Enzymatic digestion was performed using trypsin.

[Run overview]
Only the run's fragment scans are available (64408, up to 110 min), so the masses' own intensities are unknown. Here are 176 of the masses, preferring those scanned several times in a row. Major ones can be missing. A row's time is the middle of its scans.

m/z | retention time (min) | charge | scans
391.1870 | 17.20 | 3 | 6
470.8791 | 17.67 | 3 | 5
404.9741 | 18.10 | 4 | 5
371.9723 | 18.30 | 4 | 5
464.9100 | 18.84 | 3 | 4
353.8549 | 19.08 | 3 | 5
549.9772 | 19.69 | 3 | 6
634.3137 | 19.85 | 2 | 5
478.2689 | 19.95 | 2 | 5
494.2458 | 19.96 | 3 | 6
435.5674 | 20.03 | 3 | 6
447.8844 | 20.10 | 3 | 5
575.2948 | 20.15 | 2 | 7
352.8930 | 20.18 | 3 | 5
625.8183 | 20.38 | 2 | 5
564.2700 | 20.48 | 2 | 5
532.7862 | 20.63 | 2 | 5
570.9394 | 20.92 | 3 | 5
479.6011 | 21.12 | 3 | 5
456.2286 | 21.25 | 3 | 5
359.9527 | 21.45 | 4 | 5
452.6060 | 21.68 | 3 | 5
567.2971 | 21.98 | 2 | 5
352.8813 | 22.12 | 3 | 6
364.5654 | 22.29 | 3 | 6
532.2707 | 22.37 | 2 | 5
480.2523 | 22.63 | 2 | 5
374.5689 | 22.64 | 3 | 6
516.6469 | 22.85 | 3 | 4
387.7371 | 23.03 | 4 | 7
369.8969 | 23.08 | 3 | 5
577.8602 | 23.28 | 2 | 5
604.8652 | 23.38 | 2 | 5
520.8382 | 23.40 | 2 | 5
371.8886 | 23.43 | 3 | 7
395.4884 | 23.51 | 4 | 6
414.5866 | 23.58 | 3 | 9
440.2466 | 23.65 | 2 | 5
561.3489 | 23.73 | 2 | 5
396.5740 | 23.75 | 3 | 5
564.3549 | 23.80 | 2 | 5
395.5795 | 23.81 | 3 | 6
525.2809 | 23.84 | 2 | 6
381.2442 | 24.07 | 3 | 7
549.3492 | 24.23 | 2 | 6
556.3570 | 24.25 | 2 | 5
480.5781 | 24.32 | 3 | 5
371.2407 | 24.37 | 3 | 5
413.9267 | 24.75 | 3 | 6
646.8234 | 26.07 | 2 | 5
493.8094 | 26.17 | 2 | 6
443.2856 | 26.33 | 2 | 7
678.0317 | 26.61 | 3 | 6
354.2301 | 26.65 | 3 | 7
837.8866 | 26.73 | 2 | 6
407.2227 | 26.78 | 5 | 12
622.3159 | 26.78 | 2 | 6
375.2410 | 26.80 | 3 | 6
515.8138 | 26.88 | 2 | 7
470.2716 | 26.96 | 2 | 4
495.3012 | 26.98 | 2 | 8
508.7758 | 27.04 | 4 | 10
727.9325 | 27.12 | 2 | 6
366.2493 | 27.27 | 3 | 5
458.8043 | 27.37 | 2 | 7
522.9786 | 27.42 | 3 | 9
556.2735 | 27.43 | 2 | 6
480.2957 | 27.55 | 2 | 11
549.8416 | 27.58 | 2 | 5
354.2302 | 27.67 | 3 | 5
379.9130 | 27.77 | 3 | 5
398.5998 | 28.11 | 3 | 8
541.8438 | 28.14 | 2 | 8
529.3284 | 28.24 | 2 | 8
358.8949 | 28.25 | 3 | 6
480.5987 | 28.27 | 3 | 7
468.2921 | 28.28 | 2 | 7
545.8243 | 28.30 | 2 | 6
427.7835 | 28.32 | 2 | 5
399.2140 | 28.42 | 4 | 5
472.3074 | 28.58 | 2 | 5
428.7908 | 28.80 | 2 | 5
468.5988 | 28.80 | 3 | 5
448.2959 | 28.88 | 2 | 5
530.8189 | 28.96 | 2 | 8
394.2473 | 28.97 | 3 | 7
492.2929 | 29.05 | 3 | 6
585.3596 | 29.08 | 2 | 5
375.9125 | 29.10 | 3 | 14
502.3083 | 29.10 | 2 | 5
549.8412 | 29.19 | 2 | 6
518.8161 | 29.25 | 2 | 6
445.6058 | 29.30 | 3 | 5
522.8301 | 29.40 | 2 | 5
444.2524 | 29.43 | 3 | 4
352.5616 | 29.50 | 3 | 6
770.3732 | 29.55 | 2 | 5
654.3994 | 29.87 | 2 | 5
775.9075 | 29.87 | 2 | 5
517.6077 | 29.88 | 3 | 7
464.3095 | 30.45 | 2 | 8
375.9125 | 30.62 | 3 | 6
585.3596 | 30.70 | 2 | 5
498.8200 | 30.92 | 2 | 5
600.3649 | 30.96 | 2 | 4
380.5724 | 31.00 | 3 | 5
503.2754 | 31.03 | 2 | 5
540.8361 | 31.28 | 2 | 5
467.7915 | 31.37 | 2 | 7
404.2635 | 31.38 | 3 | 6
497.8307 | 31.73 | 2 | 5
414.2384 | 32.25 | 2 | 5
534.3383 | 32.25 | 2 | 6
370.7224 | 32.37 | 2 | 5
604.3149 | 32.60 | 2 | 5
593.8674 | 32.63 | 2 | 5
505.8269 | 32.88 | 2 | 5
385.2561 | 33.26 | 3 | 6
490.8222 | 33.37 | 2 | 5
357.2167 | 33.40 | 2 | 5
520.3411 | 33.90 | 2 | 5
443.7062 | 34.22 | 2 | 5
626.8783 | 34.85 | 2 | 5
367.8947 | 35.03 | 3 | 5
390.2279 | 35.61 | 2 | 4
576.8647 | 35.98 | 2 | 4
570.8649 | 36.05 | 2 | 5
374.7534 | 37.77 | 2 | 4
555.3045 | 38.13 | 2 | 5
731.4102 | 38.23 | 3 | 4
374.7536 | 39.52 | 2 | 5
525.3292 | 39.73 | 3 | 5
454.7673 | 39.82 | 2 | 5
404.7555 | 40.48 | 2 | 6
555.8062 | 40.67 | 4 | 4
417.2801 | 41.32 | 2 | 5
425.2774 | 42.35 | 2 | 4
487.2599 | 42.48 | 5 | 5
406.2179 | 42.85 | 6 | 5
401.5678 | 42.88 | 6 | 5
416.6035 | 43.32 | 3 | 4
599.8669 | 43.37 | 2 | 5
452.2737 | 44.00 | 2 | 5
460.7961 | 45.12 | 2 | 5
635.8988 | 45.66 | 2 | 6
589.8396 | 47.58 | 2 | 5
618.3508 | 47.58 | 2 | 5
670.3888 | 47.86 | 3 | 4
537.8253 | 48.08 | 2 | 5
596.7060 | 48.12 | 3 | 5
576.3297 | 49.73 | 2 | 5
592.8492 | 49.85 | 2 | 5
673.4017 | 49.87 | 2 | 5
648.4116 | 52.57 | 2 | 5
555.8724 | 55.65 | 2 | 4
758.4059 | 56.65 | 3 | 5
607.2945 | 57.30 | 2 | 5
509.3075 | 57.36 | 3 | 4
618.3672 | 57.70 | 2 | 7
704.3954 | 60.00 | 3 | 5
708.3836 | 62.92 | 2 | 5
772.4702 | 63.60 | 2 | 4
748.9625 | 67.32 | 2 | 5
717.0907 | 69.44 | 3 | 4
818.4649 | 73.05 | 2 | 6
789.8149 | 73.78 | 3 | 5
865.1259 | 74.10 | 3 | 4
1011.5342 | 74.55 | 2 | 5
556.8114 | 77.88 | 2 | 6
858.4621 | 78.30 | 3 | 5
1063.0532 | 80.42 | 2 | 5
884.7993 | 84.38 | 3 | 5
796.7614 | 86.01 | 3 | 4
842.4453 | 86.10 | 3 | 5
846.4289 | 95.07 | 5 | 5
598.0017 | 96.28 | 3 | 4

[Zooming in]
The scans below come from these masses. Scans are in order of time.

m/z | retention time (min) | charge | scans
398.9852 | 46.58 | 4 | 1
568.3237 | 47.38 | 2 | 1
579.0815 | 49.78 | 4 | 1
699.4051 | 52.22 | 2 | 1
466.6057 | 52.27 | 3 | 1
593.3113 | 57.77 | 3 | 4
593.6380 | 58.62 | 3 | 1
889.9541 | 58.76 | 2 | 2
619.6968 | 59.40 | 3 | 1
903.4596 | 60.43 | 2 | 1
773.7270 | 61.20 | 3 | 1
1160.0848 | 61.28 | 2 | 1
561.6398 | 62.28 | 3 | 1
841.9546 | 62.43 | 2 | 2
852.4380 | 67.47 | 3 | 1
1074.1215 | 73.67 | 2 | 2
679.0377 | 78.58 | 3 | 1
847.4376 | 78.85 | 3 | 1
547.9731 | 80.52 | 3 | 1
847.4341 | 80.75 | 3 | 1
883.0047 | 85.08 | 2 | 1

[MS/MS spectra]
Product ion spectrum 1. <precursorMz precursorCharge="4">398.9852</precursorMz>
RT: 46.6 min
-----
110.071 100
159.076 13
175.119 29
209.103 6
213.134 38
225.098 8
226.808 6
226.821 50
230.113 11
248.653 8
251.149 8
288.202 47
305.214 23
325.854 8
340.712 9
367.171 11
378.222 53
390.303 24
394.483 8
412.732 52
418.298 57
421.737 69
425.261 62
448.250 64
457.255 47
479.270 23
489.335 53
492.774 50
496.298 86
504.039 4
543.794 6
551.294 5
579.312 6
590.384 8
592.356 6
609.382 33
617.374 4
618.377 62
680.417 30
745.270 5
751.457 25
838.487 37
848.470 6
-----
Peak assignments: 175.12 (y1 +R), 288.20 (y2 +I), 425.26 (y3 +H), 213.13 (y3^2), 496.30 (y4 +A), 248.65 (y4^2), 609.38 (y5 +L), 680.42 (y6 +A), 340.71 (y6^2), 751.46 (y7 +A), 838.49 (y8 +S), 325.85 (y9^3 +H), 418.30 (b1 +(+304.21)-I), 489.34 (b2 +A), 618.38 (b3 +E), 378.22 (b4^2 +H), 421.74 (b5^2 +S), 457.26 (b6^2 +A), 492.77 (b7^2 +A), 479.27 (y4-17), 592.36 (y5-17), 543.79 (y10-18^2), 579.31 (y11-18^2), 412.73 (b5-18^2), 448.25 (b6-18^2), 390.30 (a1), 590.38 (a3), 394.48 (prec-18^4), 159.08 (SA internal), 209.10 (AH internal), 225.10 (HS internal), 230.11 (SAA internal), 251.15 (HI internal), 367.17 (HSAA internal), 110.07 (imm. H), 305.21 (tag ion)
Proposed peptide: (+304.21)-IAEHSAALAHIR - 99%

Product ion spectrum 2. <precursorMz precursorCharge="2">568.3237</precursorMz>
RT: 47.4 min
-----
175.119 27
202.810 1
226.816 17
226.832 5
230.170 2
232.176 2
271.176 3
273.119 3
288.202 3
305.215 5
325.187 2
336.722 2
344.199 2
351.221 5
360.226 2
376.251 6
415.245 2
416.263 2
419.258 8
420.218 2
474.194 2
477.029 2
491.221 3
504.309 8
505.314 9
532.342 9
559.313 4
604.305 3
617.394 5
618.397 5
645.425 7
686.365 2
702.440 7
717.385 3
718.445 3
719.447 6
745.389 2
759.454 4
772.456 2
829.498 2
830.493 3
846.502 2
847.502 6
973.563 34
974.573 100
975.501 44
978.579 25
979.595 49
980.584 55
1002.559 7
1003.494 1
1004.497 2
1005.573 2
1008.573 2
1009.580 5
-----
Peak assignments: 175.12 (y1 +R), 491.22 (y5), 604.31 (y6 +L), 717.39 (y7 +L), 419.26 (b1 +(+304.21)-N), 532.34 (b2 +L), 645.43 (b3 +L), 846.50 (b6 +GSG), 273.12 (y2-17), 474.19 (y5-17), 772.46 (b5-17), 559.31 (prec-18^2), 305.22 (tag ion)
Proposed peptide: (+304.21)-NLLGSGDR - 99%

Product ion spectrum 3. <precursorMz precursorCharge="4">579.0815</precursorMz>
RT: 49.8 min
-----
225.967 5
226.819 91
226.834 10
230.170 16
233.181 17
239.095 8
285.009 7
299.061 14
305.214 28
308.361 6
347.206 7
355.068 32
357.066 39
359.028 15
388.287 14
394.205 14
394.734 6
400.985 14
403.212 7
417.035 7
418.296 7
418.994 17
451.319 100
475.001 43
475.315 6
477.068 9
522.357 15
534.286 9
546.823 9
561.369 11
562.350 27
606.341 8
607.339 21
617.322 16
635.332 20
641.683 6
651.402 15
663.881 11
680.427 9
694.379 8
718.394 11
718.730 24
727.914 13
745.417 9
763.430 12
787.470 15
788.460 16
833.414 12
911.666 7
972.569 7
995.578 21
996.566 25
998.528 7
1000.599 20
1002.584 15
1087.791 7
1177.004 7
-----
Peak assignments: 451.32 (y1 +K(+304.21)), 651.40 (y3 +AE), 788.46 (y4 +H), 394.73 (y4^2), 607.34 (b5^2), 663.88 (b6^2 +L), 727.91 (b7^2 +Q), 763.43 (b8^2 +A), 562.35 (y2-18), 305.21 (tag ion)
Proposed peptide: (+304.21)-EMSEK(+304.21)LQAHAEK(+304.21) - 99%

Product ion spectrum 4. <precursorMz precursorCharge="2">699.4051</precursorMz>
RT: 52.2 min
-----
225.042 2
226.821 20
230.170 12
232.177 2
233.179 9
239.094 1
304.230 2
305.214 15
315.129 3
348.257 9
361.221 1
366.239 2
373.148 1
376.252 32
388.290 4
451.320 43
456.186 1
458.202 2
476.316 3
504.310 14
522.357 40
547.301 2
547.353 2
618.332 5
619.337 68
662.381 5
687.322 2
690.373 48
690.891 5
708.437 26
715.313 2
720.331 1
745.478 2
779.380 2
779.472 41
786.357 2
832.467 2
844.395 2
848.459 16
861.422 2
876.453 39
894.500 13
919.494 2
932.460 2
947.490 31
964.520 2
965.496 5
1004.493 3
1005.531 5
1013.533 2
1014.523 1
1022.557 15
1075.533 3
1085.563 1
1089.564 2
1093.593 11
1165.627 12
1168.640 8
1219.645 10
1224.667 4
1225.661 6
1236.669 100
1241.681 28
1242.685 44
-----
Peak assignments: 451.32 (y1 +K(+304.21)), 522.36 (y2 +A), 708.44 (y3 +W), 779.47 (y4 +A), 894.50 (y5 +D), 1022.56 (y6 +Q), 376.25 (b1 +(+304.21)-A), 504.31 (b2 +Q), 619.34 (b3 +D), 690.37 (b4 +A), 876.45 (b5 +W), 947.49 (b6 +A), 1005.53 (y6-17), 348.26 (a1), 476.32 (a2), 662.38 (a4), 848.46 (a5), 919.49 (a6), 690.89 (prec-17^2), 315.13 (QDA internal), 373.15 (DAW internal), 305.21 (tag ion)
Proposed peptide: (+304.21)-AQDAWAK(+304.21) - 99%

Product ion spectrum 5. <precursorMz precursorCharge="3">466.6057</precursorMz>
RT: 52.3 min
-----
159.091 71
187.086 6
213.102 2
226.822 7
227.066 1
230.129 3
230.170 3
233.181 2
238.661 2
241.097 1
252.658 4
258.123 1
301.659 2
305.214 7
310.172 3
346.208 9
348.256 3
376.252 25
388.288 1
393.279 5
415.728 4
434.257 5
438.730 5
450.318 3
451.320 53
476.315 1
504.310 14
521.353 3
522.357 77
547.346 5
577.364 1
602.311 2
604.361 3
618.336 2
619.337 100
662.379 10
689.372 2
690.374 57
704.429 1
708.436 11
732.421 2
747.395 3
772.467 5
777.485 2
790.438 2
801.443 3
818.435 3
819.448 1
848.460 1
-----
Same neutral mass as scan 4, in a different charge state and at about the same time. The peaks in common include that scan's b1, b2, b3, b4, y1, y2 and y3.
Peak assignments: 451.32 (y1 +K(+304.21)), 522.36 (y2 +A), 708.44 (y3 +W), 376.25 (b1 +(+304.21)-A), 504.31 (b2 +Q), 619.34 (b3 +D), 690.37 (b4 +A), 346.21 (y3-17^2), 602.31 (b3-17), 348.26 (a1), 476.32 (a2), 662.38 (a4), 230.13 (AW-28 internal), 258.12 (AW internal), 159.09 (imm. W), 305.21 (tag ion)
Proposed peptide: (+304.21)-AQDAWAK(+304.21) - 99%

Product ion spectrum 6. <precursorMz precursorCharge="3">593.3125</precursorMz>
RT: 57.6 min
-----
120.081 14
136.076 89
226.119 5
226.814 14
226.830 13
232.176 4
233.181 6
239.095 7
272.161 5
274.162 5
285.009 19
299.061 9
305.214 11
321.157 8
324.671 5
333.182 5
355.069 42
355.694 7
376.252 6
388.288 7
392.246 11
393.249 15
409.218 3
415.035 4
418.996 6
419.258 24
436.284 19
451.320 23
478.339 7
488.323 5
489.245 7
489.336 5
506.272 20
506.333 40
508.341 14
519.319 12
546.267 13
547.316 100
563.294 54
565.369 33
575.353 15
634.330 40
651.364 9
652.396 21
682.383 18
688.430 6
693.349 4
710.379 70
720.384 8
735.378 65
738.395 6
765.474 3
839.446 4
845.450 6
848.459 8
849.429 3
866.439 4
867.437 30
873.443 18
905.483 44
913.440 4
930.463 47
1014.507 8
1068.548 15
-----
Peak assignments: 409.22 (y3 +AYR), 506.27 (y4 +P), 563.29 (y5 +G), 634.33 (y6 +A), 735.38 (y7 +T), 848.46 (y8 +I), 905.48 (y9 +G), 1068.55 (y10 +Y), 419.26 (b1 +(+304.21)-N), 547.32 (b2 +Q), 710.38 (b3 +Y), 873.44 (b4 +Y), 930.46 (b5 +G), 321.16 (y2-17), 489.25 (y4-17), 546.27 (y5-17), 693.35 (b3-17), 913.44 (b5-17), 519.32 (a2), 682.38 (a3), 845.45 (a4), 226.12 (AGP internal), 272.16 (GIT internal), 136.08 (imm. Y), 305.21 (tag ion)
Proposed peptide: (+304.21)-NQYYGITAGPAYR - 99%

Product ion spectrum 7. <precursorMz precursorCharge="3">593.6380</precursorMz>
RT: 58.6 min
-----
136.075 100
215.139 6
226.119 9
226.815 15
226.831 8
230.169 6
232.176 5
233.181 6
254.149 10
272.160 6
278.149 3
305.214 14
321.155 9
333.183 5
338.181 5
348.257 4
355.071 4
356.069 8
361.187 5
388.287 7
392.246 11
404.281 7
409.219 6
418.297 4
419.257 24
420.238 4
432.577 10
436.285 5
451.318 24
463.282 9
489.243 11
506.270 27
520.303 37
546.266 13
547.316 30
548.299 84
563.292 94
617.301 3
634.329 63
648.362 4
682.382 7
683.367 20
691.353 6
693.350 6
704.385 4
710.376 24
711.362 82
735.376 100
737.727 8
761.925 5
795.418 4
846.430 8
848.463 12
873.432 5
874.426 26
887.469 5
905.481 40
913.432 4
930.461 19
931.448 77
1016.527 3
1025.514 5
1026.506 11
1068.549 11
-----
Against scan 6, the neutral mass is about 0.98 Da heavier. The peaks in common include scan 6's y3, y4, y5, y6, y7, y8, y9 and y10. Moved by the same mass: scan 6's b2 to 548.30, b3 to 711.36, b4 to 874.43, b5 to 931.45.
Peak assignments: 338.18 (y2 +YR), 409.22 (y3 +A), 506.27 (y4 +P), 563.29 (y5 +G), 634.33 (y6 +A), 735.38 (y7 +T), 848.46 (y8 +I), 905.48 (y9 +G), 1068.55 (y10 +Y), 419.26 (b1 +(+304.21)-N), 548.30 (b2 +Q(+0.98)), 711.36 (b3 +Y), 874.43 (b4 +Y), 931.45 (b5 +G), 321.16 (y2-17), 489.24 (y4-17), 546.27 (y5-17), 617.30 (y6-17), 887.47 (y9-18), 693.35 (b3-18), 913.43 (b5-18), 520.30 (a2), 683.37 (a3), 846.43 (a4), 215.14 (IT internal), 226.12 (AGP internal), 254.15 (GIT-18 internal), 272.16 (GIT internal), 136.08 (imm. Y), 305.21 (tag ion)
Proposed peptide: (+304.21)-NQ(+0.98)YYGITAGPAYR - 85% or (+304.21)-N(+0.98)QYYGITAGPAYR - 15%
Localization is not certain.

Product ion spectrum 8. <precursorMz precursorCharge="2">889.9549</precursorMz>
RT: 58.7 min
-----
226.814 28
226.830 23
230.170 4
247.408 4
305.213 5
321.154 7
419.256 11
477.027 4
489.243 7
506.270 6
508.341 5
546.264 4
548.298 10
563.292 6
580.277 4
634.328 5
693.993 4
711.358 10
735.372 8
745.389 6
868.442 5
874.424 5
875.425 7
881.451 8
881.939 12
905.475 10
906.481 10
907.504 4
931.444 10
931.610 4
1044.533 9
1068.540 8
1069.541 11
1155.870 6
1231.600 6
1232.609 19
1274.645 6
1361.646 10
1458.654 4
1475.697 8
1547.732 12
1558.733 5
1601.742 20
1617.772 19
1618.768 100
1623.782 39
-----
The same neutral mass as scan 7, in a different charge state and at about the same time. Recurring here: scan 7's b4, b5, y4, y5, y6, y7, y9 and y10.
Peak assignments: 506.27 (y4), 563.29 (y5 +G), 634.33 (y6 +A), 735.37 (y7 +T), 905.48 (y9 +GI), 1068.54 (y10 +Y), 1231.60 (y11 +Y), 419.26 (b1 +(+304.21)-N), 548.30 (b2 +Q(+0.98)), 711.36 (b3 +Y), 874.42 (b4 +Y), 931.44 (b5 +G), 1044.53 (b6 +I), 321.15 (y2-17), 489.24 (y4-17), 546.26 (y5-17), 305.21 (tag ion), 906.48 (y9+i)
Proposed peptide: (+304.21)-NQ(+0.98)YYGITAGPAYR - 95%

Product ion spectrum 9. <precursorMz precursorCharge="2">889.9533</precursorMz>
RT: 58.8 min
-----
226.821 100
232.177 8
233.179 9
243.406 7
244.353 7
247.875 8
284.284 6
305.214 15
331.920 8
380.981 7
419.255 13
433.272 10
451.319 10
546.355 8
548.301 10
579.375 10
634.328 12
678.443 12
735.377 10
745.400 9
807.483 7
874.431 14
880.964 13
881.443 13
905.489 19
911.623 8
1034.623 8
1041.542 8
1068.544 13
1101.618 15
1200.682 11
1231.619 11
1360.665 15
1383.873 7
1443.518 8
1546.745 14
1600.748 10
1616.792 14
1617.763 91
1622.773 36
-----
The same neutral mass as scan 7, in a different charge state and at about the same time. Recurring here: that scan's b1, b2, b4, y6, y7, y9 and y10.
Peak assignments: 634.33 (y6), 735.38 (y7 +T), 905.49 (y9 +GI), 1068.54 (y10 +Y), 1231.62 (y11 +Y), 1360.67 (y12 +Q(+0.98)), 419.26 (b1 +(+304.21)-N), 548.30 (b2 +Q(+0.98)), 874.43 (b4 +YY), 880.96 (prec-18^2), 881.44 (prec-17^2), 305.21 (tag ion)
Proposed peptide: (+304.21)-NQ(+0.98)YYGITAGPAYR - 99%

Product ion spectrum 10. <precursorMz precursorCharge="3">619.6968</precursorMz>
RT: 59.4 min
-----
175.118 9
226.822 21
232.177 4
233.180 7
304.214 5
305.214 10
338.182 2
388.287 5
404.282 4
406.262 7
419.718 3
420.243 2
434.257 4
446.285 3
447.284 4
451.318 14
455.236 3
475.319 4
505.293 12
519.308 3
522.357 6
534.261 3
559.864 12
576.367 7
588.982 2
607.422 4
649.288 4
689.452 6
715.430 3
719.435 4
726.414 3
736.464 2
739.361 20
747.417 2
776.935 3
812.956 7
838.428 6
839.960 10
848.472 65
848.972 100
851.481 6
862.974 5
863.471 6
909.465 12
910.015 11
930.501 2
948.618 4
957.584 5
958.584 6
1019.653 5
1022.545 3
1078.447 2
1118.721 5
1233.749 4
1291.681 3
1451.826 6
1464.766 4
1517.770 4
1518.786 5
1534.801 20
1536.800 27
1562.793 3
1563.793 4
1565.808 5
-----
Peak assignments: 175.12 (y1 +R), 607.42 (y2 +K(+304.21)), 304.21 (y2^2), 736.46 (y3 +E), 948.62 (y5 +IV), 1019.65 (y6 +A), 1118.72 (y7 +V), 559.86 (y7^2), 1233.75 (y8 +D), 1451.83 (y10 +SM), 726.41 (y10^2), 406.26 (b1 +(+304.21)-T), 739.36 (b4 +SMD), 838.43 (b5 +V), 909.47 (b6 +A), 1022.55 (b7 +I), 719.44 (y3-17), 305.21 (tag ion)
Proposed peptide: (+304.21)-TSMDVAIVEK(+304.21)R - 99%

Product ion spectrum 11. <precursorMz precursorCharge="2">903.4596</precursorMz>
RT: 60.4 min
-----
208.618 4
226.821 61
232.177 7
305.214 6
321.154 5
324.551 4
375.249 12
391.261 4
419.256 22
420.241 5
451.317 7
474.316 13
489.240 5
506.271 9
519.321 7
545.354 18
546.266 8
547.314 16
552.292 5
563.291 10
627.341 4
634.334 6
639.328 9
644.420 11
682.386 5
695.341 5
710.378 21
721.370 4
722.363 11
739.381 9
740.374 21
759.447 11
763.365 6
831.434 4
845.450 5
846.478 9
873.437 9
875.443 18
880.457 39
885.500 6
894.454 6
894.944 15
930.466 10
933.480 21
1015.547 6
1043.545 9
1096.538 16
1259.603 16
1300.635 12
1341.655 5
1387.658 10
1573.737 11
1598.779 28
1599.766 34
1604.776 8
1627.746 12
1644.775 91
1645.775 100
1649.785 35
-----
Compared with scan 6, this peptide measures about 27.99 Da heavier. The peaks in common include scan 6's b1, b2, b3, b4, b5, y4, y5 and y6. Moved by the same mass: scan 6's y7 to 763.37, y9 to 933.48, y10 to 1096.54.
Peak assignments: 506.27 (y4), 563.29 (y5 +G), 634.33 (y6 +A), 763.37 (y7 +T(+27.99)), 933.48 (y9 +GI), 1096.54 (y10 +Y), 1259.60 (y11 +Y), 1387.66 (y12 +Q), 419.26 (b1 +(+304.21)-N), 547.31 (b2 +Q), 710.38 (b3 +Y), 873.44 (b4 +Y), 930.47 (b5 +G), 1043.55 (b6 +I), 1300.64 (b9 +T(+27.99)AG), 321.15 (y2-17), 489.24 (y4-17), 546.27 (y5-17), 391.26 (a1), 519.32 (a2), 682.39 (a3), 845.45 (a4), 1015.55 (a6), 894.45 (prec-18^2), 894.94 (prec-17^2), 305.21 (tag ion)
Proposed peptide: (+304.21)-NQYYGIT(+27.99)AGPAYR - 90%

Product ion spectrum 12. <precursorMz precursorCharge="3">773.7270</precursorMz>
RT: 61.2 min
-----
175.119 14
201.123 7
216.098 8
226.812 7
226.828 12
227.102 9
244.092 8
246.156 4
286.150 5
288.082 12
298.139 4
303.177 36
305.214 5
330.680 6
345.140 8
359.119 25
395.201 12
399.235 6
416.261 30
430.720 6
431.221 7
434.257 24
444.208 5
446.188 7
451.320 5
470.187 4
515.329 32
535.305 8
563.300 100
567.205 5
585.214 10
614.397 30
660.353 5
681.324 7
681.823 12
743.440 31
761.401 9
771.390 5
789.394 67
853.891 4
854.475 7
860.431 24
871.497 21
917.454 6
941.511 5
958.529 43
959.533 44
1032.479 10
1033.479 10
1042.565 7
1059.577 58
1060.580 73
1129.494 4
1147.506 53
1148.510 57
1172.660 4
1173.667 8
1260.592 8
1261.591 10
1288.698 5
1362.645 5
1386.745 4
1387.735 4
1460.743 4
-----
Peak assignments: 175.12 (y1 +R), 246.16 (y2 +A), 303.18 (y3 +G), 416.26 (y4 +L), 515.33 (y5 +V), 614.40 (y6 +V), 743.44 (y7 +E), 871.50 (y8 +Q), 958.53 (y9 +S), 1059.58 (y10 +T), 1172.66 (y11 +I), 434.26 (b1 +(+304.21)-E), 563.30 (b2 +E), 660.35 (b3 +P), 789.39 (b4 +E), 860.43 (b5 +A), 917.45 (b6 +G), 1032.48 (b7 +D), 1147.51 (b8 +D), 1260.59 (b9 +I), 286.15 (y3-17), 399.24 (y4-17), 854.48 (y8-17), 941.51 (y9-17), 771.39 (b4-18), 1129.49 (b8-18), 535.31 (a2), 761.40 (a4), 216.10 (SQ internal), 227.10 (EP internal), 244.09 (AGD internal), 288.08 (GDD internal), 298.14 (PEA internal), 345.14 (SQE internal), 359.12 (AGDD internal), 444.21 (SQEV internal), 446.19 (TSQE internal), 470.19 (PEAGD internal), 585.21 (PEAGDD internal), 305.21 (tag ion), 959.53 (y9+i), 1033.48 (b7+i), 1060.58 (y10+i), 1148.51 (b8+i), 1261.59 (b9+i)
Proposed peptide: (+304.21)-EEPEAGDDITSQEVVLGAR - 99%

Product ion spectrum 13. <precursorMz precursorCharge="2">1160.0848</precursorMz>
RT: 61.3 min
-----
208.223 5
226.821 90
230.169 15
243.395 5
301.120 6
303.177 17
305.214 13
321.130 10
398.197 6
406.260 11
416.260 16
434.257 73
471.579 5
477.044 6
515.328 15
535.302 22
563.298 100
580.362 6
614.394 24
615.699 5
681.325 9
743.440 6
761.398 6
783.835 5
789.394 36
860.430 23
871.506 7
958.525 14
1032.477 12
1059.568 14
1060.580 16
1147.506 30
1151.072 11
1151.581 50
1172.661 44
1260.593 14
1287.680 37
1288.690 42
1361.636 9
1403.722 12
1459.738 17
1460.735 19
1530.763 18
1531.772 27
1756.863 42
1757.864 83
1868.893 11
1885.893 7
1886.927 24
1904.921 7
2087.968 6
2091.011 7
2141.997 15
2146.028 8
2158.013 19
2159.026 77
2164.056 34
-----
The same neutral mass as scan 12, in a different charge state and at about the same time. Recurring here: that scan's y4, y5, y6, y7, y8, y9, y10 and y11.
Peak assignments: 303.18 (y3 +GAR), 416.26 (y4 +L), 515.33 (y5 +V), 614.39 (y6 +V), 743.44 (y7 +E), 871.51 (y8 +Q), 958.53 (y9 +S), 1059.57 (y10 +T), 1172.66 (y11 +I), 1287.68 (y12 +D), 1459.74 (y14 +GD), 1530.76 (y15 +A), 1756.86 (y17 +PE), 1885.89 (y18 +E), 434.26 (b1 +(+304.21)-E), 563.30 (b2 +E), 789.39 (b4 +PE), 860.43 (b5 +A), 1032.48 (b7 +GD), 1147.51 (b8 +D), 1260.59 (b9 +I), 1361.64 (b10 +T), 1868.89 (y18-17), 406.26 (a1), 535.30 (a2), 761.40 (a4), 1151.07 (prec-18^2), 1151.58 (prec-17^2), 305.21 (tag ion), 1060.58 (y10+i), 1288.69 (y12+i), 1460.74 (y14+i), 1531.77 (y15+i), 1757.86 (y17+i)
Proposed peptide: (+304.21)-EEPEAGDDITSQEVVLGAR - 99%

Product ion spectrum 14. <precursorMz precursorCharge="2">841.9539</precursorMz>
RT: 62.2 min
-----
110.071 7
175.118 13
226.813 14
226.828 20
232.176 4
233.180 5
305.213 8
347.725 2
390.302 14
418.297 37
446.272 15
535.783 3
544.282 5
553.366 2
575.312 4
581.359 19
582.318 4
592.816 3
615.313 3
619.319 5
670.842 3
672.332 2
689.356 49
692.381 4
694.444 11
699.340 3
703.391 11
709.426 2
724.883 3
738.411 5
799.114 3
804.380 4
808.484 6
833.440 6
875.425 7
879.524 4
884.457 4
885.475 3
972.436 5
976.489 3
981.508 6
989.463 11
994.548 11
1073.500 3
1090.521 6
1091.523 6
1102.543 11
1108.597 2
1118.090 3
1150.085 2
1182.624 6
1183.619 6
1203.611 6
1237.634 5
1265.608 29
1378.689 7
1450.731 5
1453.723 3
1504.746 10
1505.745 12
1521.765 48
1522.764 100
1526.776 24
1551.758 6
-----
Peak assignments: 175.12 (y1 +R), 446.27 (y4 +ASI), 575.31 (y5 +E), 689.36 (y6 +N), 804.38 (y7 +D), 875.43 (y8 +A), 989.46 (y9 +N), 1102.54 (y10 +I), 1265.61 (y11 +Y), 418.30 (b1 +(+304.21)-L), 581.36 (b2 +Y), 694.44 (b3 +I), 808.48 (b4 +N), 879.52 (b5 +A), 994.55 (b6 +D), 1108.60 (b7 +N), 1237.63 (b8 +E), 672.33 (y6-17), 972.44 (y9-17), 1378.69 (b10-17), 390.30 (a1), 553.37 (a2), 833.44 (prec-17^2), 305.21 (tag ion)
Proposed peptide: (+304.21)-LYINADNEASIR - 99%

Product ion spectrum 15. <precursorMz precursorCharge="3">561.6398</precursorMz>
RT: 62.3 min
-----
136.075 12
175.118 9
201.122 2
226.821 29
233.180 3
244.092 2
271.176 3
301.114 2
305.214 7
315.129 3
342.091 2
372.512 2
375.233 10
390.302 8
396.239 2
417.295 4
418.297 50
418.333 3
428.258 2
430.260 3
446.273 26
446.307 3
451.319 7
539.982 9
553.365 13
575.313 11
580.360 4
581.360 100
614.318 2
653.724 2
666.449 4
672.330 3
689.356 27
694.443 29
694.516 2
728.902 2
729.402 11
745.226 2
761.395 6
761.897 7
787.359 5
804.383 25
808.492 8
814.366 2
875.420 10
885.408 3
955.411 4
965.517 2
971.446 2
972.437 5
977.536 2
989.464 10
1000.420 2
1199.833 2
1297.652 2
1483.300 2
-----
Same neutral mass as scan 14, at another charge and at about the same time. Shared peaks include that scan's b4, y1, y4, y5, y6, y7, y8 and y9.
Peak assignments: 175.12 (y1 +R), 375.23 (y3 +SI), 446.27 (y4 +A), 575.31 (y5 +E), 689.36 (y6 +N), 804.38 (y7 +D), 875.42 (y8 +A), 989.46 (y9 +N), 418.30 (b1 +(+304.21)-L), 581.36 (b2 +Y), 694.44 (b3 +I), 808.49 (b4 +N), 271.18 (y2-17), 428.26 (y4-18), 672.33 (y6-17), 787.36 (y7-17), 971.45 (y9-18), 972.44 (y9-17), 390.30 (a1), 553.37 (a2), 666.45 (a3), 201.12 (SI internal), 244.09 (NE internal), 301.11 (NAD internal), 315.13 (NEA internal), 136.08 (imm. Y), 305.21 (tag ion)
Proposed peptide: (+304.21)-LYINADNEASIR - 99%

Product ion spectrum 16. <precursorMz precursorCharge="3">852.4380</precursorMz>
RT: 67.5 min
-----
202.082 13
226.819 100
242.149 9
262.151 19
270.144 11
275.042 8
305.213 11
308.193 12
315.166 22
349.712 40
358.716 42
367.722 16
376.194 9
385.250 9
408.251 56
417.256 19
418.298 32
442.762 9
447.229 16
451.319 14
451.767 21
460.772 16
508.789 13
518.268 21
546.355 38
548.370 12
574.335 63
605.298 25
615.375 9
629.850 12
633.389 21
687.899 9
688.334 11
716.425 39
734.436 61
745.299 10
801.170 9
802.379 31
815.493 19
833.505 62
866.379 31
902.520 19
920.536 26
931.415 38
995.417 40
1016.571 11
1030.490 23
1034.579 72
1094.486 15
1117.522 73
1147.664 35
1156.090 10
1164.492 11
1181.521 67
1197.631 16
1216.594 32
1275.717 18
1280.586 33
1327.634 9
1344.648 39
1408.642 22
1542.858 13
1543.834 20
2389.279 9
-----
Peak assignments: 262.15 (y2 +SR), 376.19 (y3 +N), 447.23 (y4 +A), 518.27 (y5 +A), 605.30 (y6 +S), 866.38 (y8 +NM(+15.99)), 995.42 (y9 +E), 1094.49 (y10 +V), 1181.52 (y11 +S), 1280.59 (y12 +V), 1408.64 (y13 +Q), 418.30 (b1 +(+304.21)-L), 546.36 (b2 +Q), 633.39 (b3 +S), 734.44 (b4 +T), 833.51 (b5 +V), 920.54 (b6 +S), 1034.58 (b7 +N), 1147.66 (b8 +I), 1275.72 (b9 +Q), 688.33 (y7-64), 802.38 (y8-64), 1030.49 (y10-64), 1117.52 (y11-64), 1164.49 (y11-17), 1216.59 (y12-64), 1344.65 (y13-64), 615.38 (b3-18), 716.43 (b4-18), 815.49 (b5-18), 902.52 (b6-18), 1016.57 (b7-18), 202.08 (SN internal), 242.15 (IQ internal), 315.17 (SNI internal), 305.21 (tag ion)
Proposed peptide: (+304.21)-LQSTVSNIQVSVENM(+15.99)SAANSR - 99%

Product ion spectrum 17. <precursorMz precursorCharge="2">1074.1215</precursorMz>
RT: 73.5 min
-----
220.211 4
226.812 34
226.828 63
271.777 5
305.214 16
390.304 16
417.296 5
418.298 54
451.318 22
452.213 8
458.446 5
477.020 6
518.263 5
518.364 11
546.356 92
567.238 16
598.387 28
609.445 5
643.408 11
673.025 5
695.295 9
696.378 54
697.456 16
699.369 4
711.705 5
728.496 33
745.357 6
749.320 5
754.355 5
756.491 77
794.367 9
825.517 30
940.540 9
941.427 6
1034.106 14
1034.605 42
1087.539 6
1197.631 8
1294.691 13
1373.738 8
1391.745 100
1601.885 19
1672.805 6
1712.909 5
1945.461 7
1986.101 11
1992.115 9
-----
Peak assignments: 451.32 (y1 +K(+304.21)), 598.39 (y2 +F), 697.46 (y3 +V), 825.52 (y5 +GA), 940.54 (y6 +D), 1197.63 (y8 +QE), 1294.69 (y9 +P), 1391.75 (y10 +P), 696.38 (y10^2), 1601.89 (y12 +PL), 418.30 (b1 +(+304.21)-I), 546.36 (b2 +Q), 643.41 (b3 +P), 756.49 (b4 +L), 1373.74 (y10-18), 1712.91 (y13-17), 390.30 (a1), 518.36 (a2), 728.50 (a4), 452.21 (PPQE internal), 567.24 (PPQED internal), 305.21 (tag ion)
Proposed peptide: (+304.21)-IQPLPPQEDGAVFK(+304.21) - 99%

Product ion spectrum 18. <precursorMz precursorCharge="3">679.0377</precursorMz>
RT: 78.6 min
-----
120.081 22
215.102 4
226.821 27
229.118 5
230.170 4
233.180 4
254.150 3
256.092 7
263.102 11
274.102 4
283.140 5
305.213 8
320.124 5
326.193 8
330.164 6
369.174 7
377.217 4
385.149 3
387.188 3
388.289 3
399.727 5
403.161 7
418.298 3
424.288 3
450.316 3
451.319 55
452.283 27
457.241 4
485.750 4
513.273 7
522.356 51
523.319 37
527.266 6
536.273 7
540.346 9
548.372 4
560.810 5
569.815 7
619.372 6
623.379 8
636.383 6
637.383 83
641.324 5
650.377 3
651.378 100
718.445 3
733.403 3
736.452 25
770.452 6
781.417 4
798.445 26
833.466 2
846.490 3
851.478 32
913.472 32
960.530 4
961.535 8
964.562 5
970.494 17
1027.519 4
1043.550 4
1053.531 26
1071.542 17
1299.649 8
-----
Peak assignments: 451.32 (y1 +K(+304.21)), 522.36 (y2 +A), 637.38 (y3 +D), 736.45 (y4 +V), 851.48 (y5 +D), 964.56 (y6 +L), 452.28 (b1 +(+304.21)-F), 523.32 (b2 +A), 651.38 (b3 +Q), 798.45 (b4 +F), 913.47 (b5 +D), 970.49 (b6 +G), 1071.54 (b7 +T), 1299.65 (b9 +LD), 619.37 (y3-18), 718.45 (y4-18), 833.47 (y5-18), 781.42 (b4-17), 1053.53 (b7-18), 424.29 (a1), 623.38 (a3), 770.45 (a4), 1043.55 (a7), 215.10 (DV internal), 229.12 (LD internal), 256.09 (DGT-18 internal), 263.10 (FD internal), 274.10 (DGT internal), 320.12 (FDG internal), 330.16 (TLD internal), 387.19 (DGTL internal), 120.08 (imm. F), 305.21 (tag ion)
Proposed peptide: (+304.21)-FAQFDGTLDVDAK(+304.21) - 99%

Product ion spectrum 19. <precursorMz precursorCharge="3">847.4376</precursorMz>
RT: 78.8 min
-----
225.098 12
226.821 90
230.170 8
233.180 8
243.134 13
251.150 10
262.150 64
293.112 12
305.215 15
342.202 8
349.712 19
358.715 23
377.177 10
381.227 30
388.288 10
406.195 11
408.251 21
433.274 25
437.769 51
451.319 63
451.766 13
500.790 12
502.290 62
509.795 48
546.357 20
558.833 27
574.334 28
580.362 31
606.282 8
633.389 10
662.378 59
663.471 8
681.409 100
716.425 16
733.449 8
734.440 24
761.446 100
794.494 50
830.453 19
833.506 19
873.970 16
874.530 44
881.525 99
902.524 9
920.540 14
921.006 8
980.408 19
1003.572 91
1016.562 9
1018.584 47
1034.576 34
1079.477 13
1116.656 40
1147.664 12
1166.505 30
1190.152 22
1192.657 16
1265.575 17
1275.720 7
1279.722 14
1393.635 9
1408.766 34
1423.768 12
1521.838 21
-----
Against scan 16, the neutral mass is about 15.00 Da lighter. Shared peaks include scan 16's b3, b4, b5, b6, b7, b8, b9 and y2. Shifted by that mass: that scan's y9 to 980.41, y10 to 1079.48, y11 to 1166.51, y12 to 1265.58, y13 to 1393.64.
Peak assignments: 262.15 (y2 +SR), 377.18 (y3 +N(+0.98)), 606.28 (y6 +SAA), 980.41 (y9 +ENM), 1079.48 (y10 +V), 1166.51 (y11 +S), 1265.58 (y12 +V), 1393.64 (y13 +Q), 546.36 (b2 +(+304.21)-LQ), 633.39 (b3 +S), 734.44 (b4 +T), 833.51 (b5 +V), 920.54 (b6 +S), 1034.58 (b7 +N), 1147.66 (b8 +I), 1275.72 (b9 +Q), 716.43 (b4-18), 902.52 (b6-18), 1016.56 (b7-18), 305.22 (tag ion)
Proposed peptide: (+304.21)-LQSTVSNIQVSVENMSAAN(+0.98)SR - 98%

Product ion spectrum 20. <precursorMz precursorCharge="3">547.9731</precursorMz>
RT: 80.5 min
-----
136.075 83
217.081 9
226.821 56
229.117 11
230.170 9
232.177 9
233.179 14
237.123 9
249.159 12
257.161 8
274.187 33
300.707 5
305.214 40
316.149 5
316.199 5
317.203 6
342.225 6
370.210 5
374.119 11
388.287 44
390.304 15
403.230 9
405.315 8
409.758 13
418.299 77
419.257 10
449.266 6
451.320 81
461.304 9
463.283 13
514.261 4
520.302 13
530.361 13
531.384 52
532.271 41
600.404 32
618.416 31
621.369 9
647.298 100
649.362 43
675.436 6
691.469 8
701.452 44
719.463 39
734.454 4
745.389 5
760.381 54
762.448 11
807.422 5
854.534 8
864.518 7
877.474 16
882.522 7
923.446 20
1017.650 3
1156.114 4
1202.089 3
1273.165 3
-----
Peak assignments: 274.19 (y2 +VR), 403.23 (y3 +E), 532.27 (y4 +E), 647.30 (y5 +D), 760.38 (y6 +I), 923.45 (y7 +Y), 418.30 (b1 +(+304.21)-L), 531.38 (b2 +L), 618.42 (b3 +S), 719.46 (b4 +T), 882.52 (b5 +Y), 257.16 (y2-17), 514.26 (y4-18), 600.40 (b3-18), 701.45 (b4-18), 864.52 (b5-18), 390.30 (a1), 691.47 (a4), 854.53 (a5), 229.12 (ID internal), 374.12 (DEE internal), 136.08 (imm. Y), 305.21 (tag ion)
Proposed peptide: (+304.21)-LLSTYIDEEVR - 99%

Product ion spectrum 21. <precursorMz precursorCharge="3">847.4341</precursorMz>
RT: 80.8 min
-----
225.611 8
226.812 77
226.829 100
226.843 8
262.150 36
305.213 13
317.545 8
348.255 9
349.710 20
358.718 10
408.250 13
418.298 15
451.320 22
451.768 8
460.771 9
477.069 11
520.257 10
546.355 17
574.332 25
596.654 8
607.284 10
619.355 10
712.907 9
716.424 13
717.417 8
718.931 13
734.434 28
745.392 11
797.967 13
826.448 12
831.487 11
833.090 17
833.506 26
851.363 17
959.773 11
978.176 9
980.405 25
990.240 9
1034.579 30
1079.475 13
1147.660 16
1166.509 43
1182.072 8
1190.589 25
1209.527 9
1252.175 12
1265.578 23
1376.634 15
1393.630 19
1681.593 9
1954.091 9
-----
Same precursor as scan 19, but 2 min later. The peaks in common include that scan's b7, b8, y2, y9, y10, y11, y12 and y13.
Peak assignments: 262.15 (y2 +SR), 851.36 (y8), 980.41 (y9 +E), 1079.48 (y10 +V), 1166.51 (y11 +S), 1265.58 (y12 +V), 1393.63 (y13 +Q), 418.30 (b1 +(+304.21)-L), 546.36 (b2 +Q), 734.43 (b4 +ST), 833.51 (b5 +V), 1034.58 (b7 +SN), 1147.66 (b8 +I), 716.42 (b4-18), 717.42 (b4-17), 305.21 (tag ion)
Proposed peptide: (+304.21)-LQSTVSNIQVSVENMSAAN(+0.98)SR - 90% or (+304.21)-LQSTVSNIQVSVEN(+0.98)MSAANSR - 5%
Localization is not certain.

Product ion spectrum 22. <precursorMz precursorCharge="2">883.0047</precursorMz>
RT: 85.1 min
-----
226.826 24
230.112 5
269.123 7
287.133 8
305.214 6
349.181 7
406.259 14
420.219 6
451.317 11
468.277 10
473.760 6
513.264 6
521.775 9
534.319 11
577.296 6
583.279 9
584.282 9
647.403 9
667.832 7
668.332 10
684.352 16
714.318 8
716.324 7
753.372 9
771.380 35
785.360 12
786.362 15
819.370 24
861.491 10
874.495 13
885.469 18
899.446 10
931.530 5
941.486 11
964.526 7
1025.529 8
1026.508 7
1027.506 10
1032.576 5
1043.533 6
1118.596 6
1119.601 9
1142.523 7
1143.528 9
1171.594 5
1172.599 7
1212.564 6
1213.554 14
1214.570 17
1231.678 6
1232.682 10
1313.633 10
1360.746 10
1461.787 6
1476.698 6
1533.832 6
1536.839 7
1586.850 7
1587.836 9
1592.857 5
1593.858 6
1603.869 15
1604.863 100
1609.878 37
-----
Peak assignments: 1118.60 (y10), 1231.68 (y11 +L), 406.26 (b1 +(+304.21)-T), 534.32 (b2 +Q), 647.40 (b3 +L), 964.53 (b6 +STE), 287.13 (y2-17), 874.50 (prec-17^2), 305.21 (tag ion)
Proposed peptide: (+304.21)-TQLSTEVTALLER - 90%
Further peaks fit a co-eluting peptide: (+304.21)-YTDSIGTQYVADQLAMYASSR/3 at m/z 882.10, with 349.18 (y3), 420.22 (y4), 583.28 (y5), 684.35 (b3), 714.32 (y6), 771.38 (b4), 785.36 (y7), 941.49 (b6), 1212.56 (y11)

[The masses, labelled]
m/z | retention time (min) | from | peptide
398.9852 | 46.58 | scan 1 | (+304.21)-IAEHSAALAHIR
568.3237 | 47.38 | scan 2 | (+304.21)-NLLGSGDR
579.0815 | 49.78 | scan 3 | (+304.21)-EMSEK(+304.21)LQAHAEK(+304.21)
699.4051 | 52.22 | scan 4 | (+304.21)-AQDAWAK(+304.21)
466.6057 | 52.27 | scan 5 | (+304.21)-AQDAWAK(+304.21)
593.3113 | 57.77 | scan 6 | (+304.21)-NQYYGITAGPAYR
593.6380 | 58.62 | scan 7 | (+304.21)-NQ(+0.98)YYGITAGPAYR (site uncertain)
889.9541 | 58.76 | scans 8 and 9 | (+304.21)-NQ(+0.98)YYGITAGPAYR
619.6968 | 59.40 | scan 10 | (+304.21)-TSMDVAIVEK(+304.21)R
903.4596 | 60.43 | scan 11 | (+304.21)-NQYYGIT(+27.99)AGPAYR
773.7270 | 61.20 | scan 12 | (+304.21)-EEPEAGDDITSQEVVLGAR
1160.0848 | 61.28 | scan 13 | (+304.21)-EEPEAGDDITSQEVVLGAR
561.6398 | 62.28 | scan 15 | (+304.21)-LYINADNEASIR
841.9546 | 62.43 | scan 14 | (+304.21)-LYINADNEASIR
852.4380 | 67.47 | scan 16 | (+304.21)-LQSTVSNIQVSVENM(+15.99)SAANSR
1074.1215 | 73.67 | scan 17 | (+304.21)-IQPLPPQEDGAVFK(+304.21)
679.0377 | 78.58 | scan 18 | (+304.21)-FAQFDGTLDVDAK(+304.21)
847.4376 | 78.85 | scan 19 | (+304.21)-LQSTVSNIQVSVENMSAAN(+0.98)SR
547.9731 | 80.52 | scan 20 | (+304.21)-LLSTYIDEEVR
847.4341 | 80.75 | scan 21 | (+304.21)-LQSTVSNIQVSVENMSAAN(+0.98)SR (site uncertain)
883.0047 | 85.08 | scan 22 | (+304.21)-TQLSTEVTALLER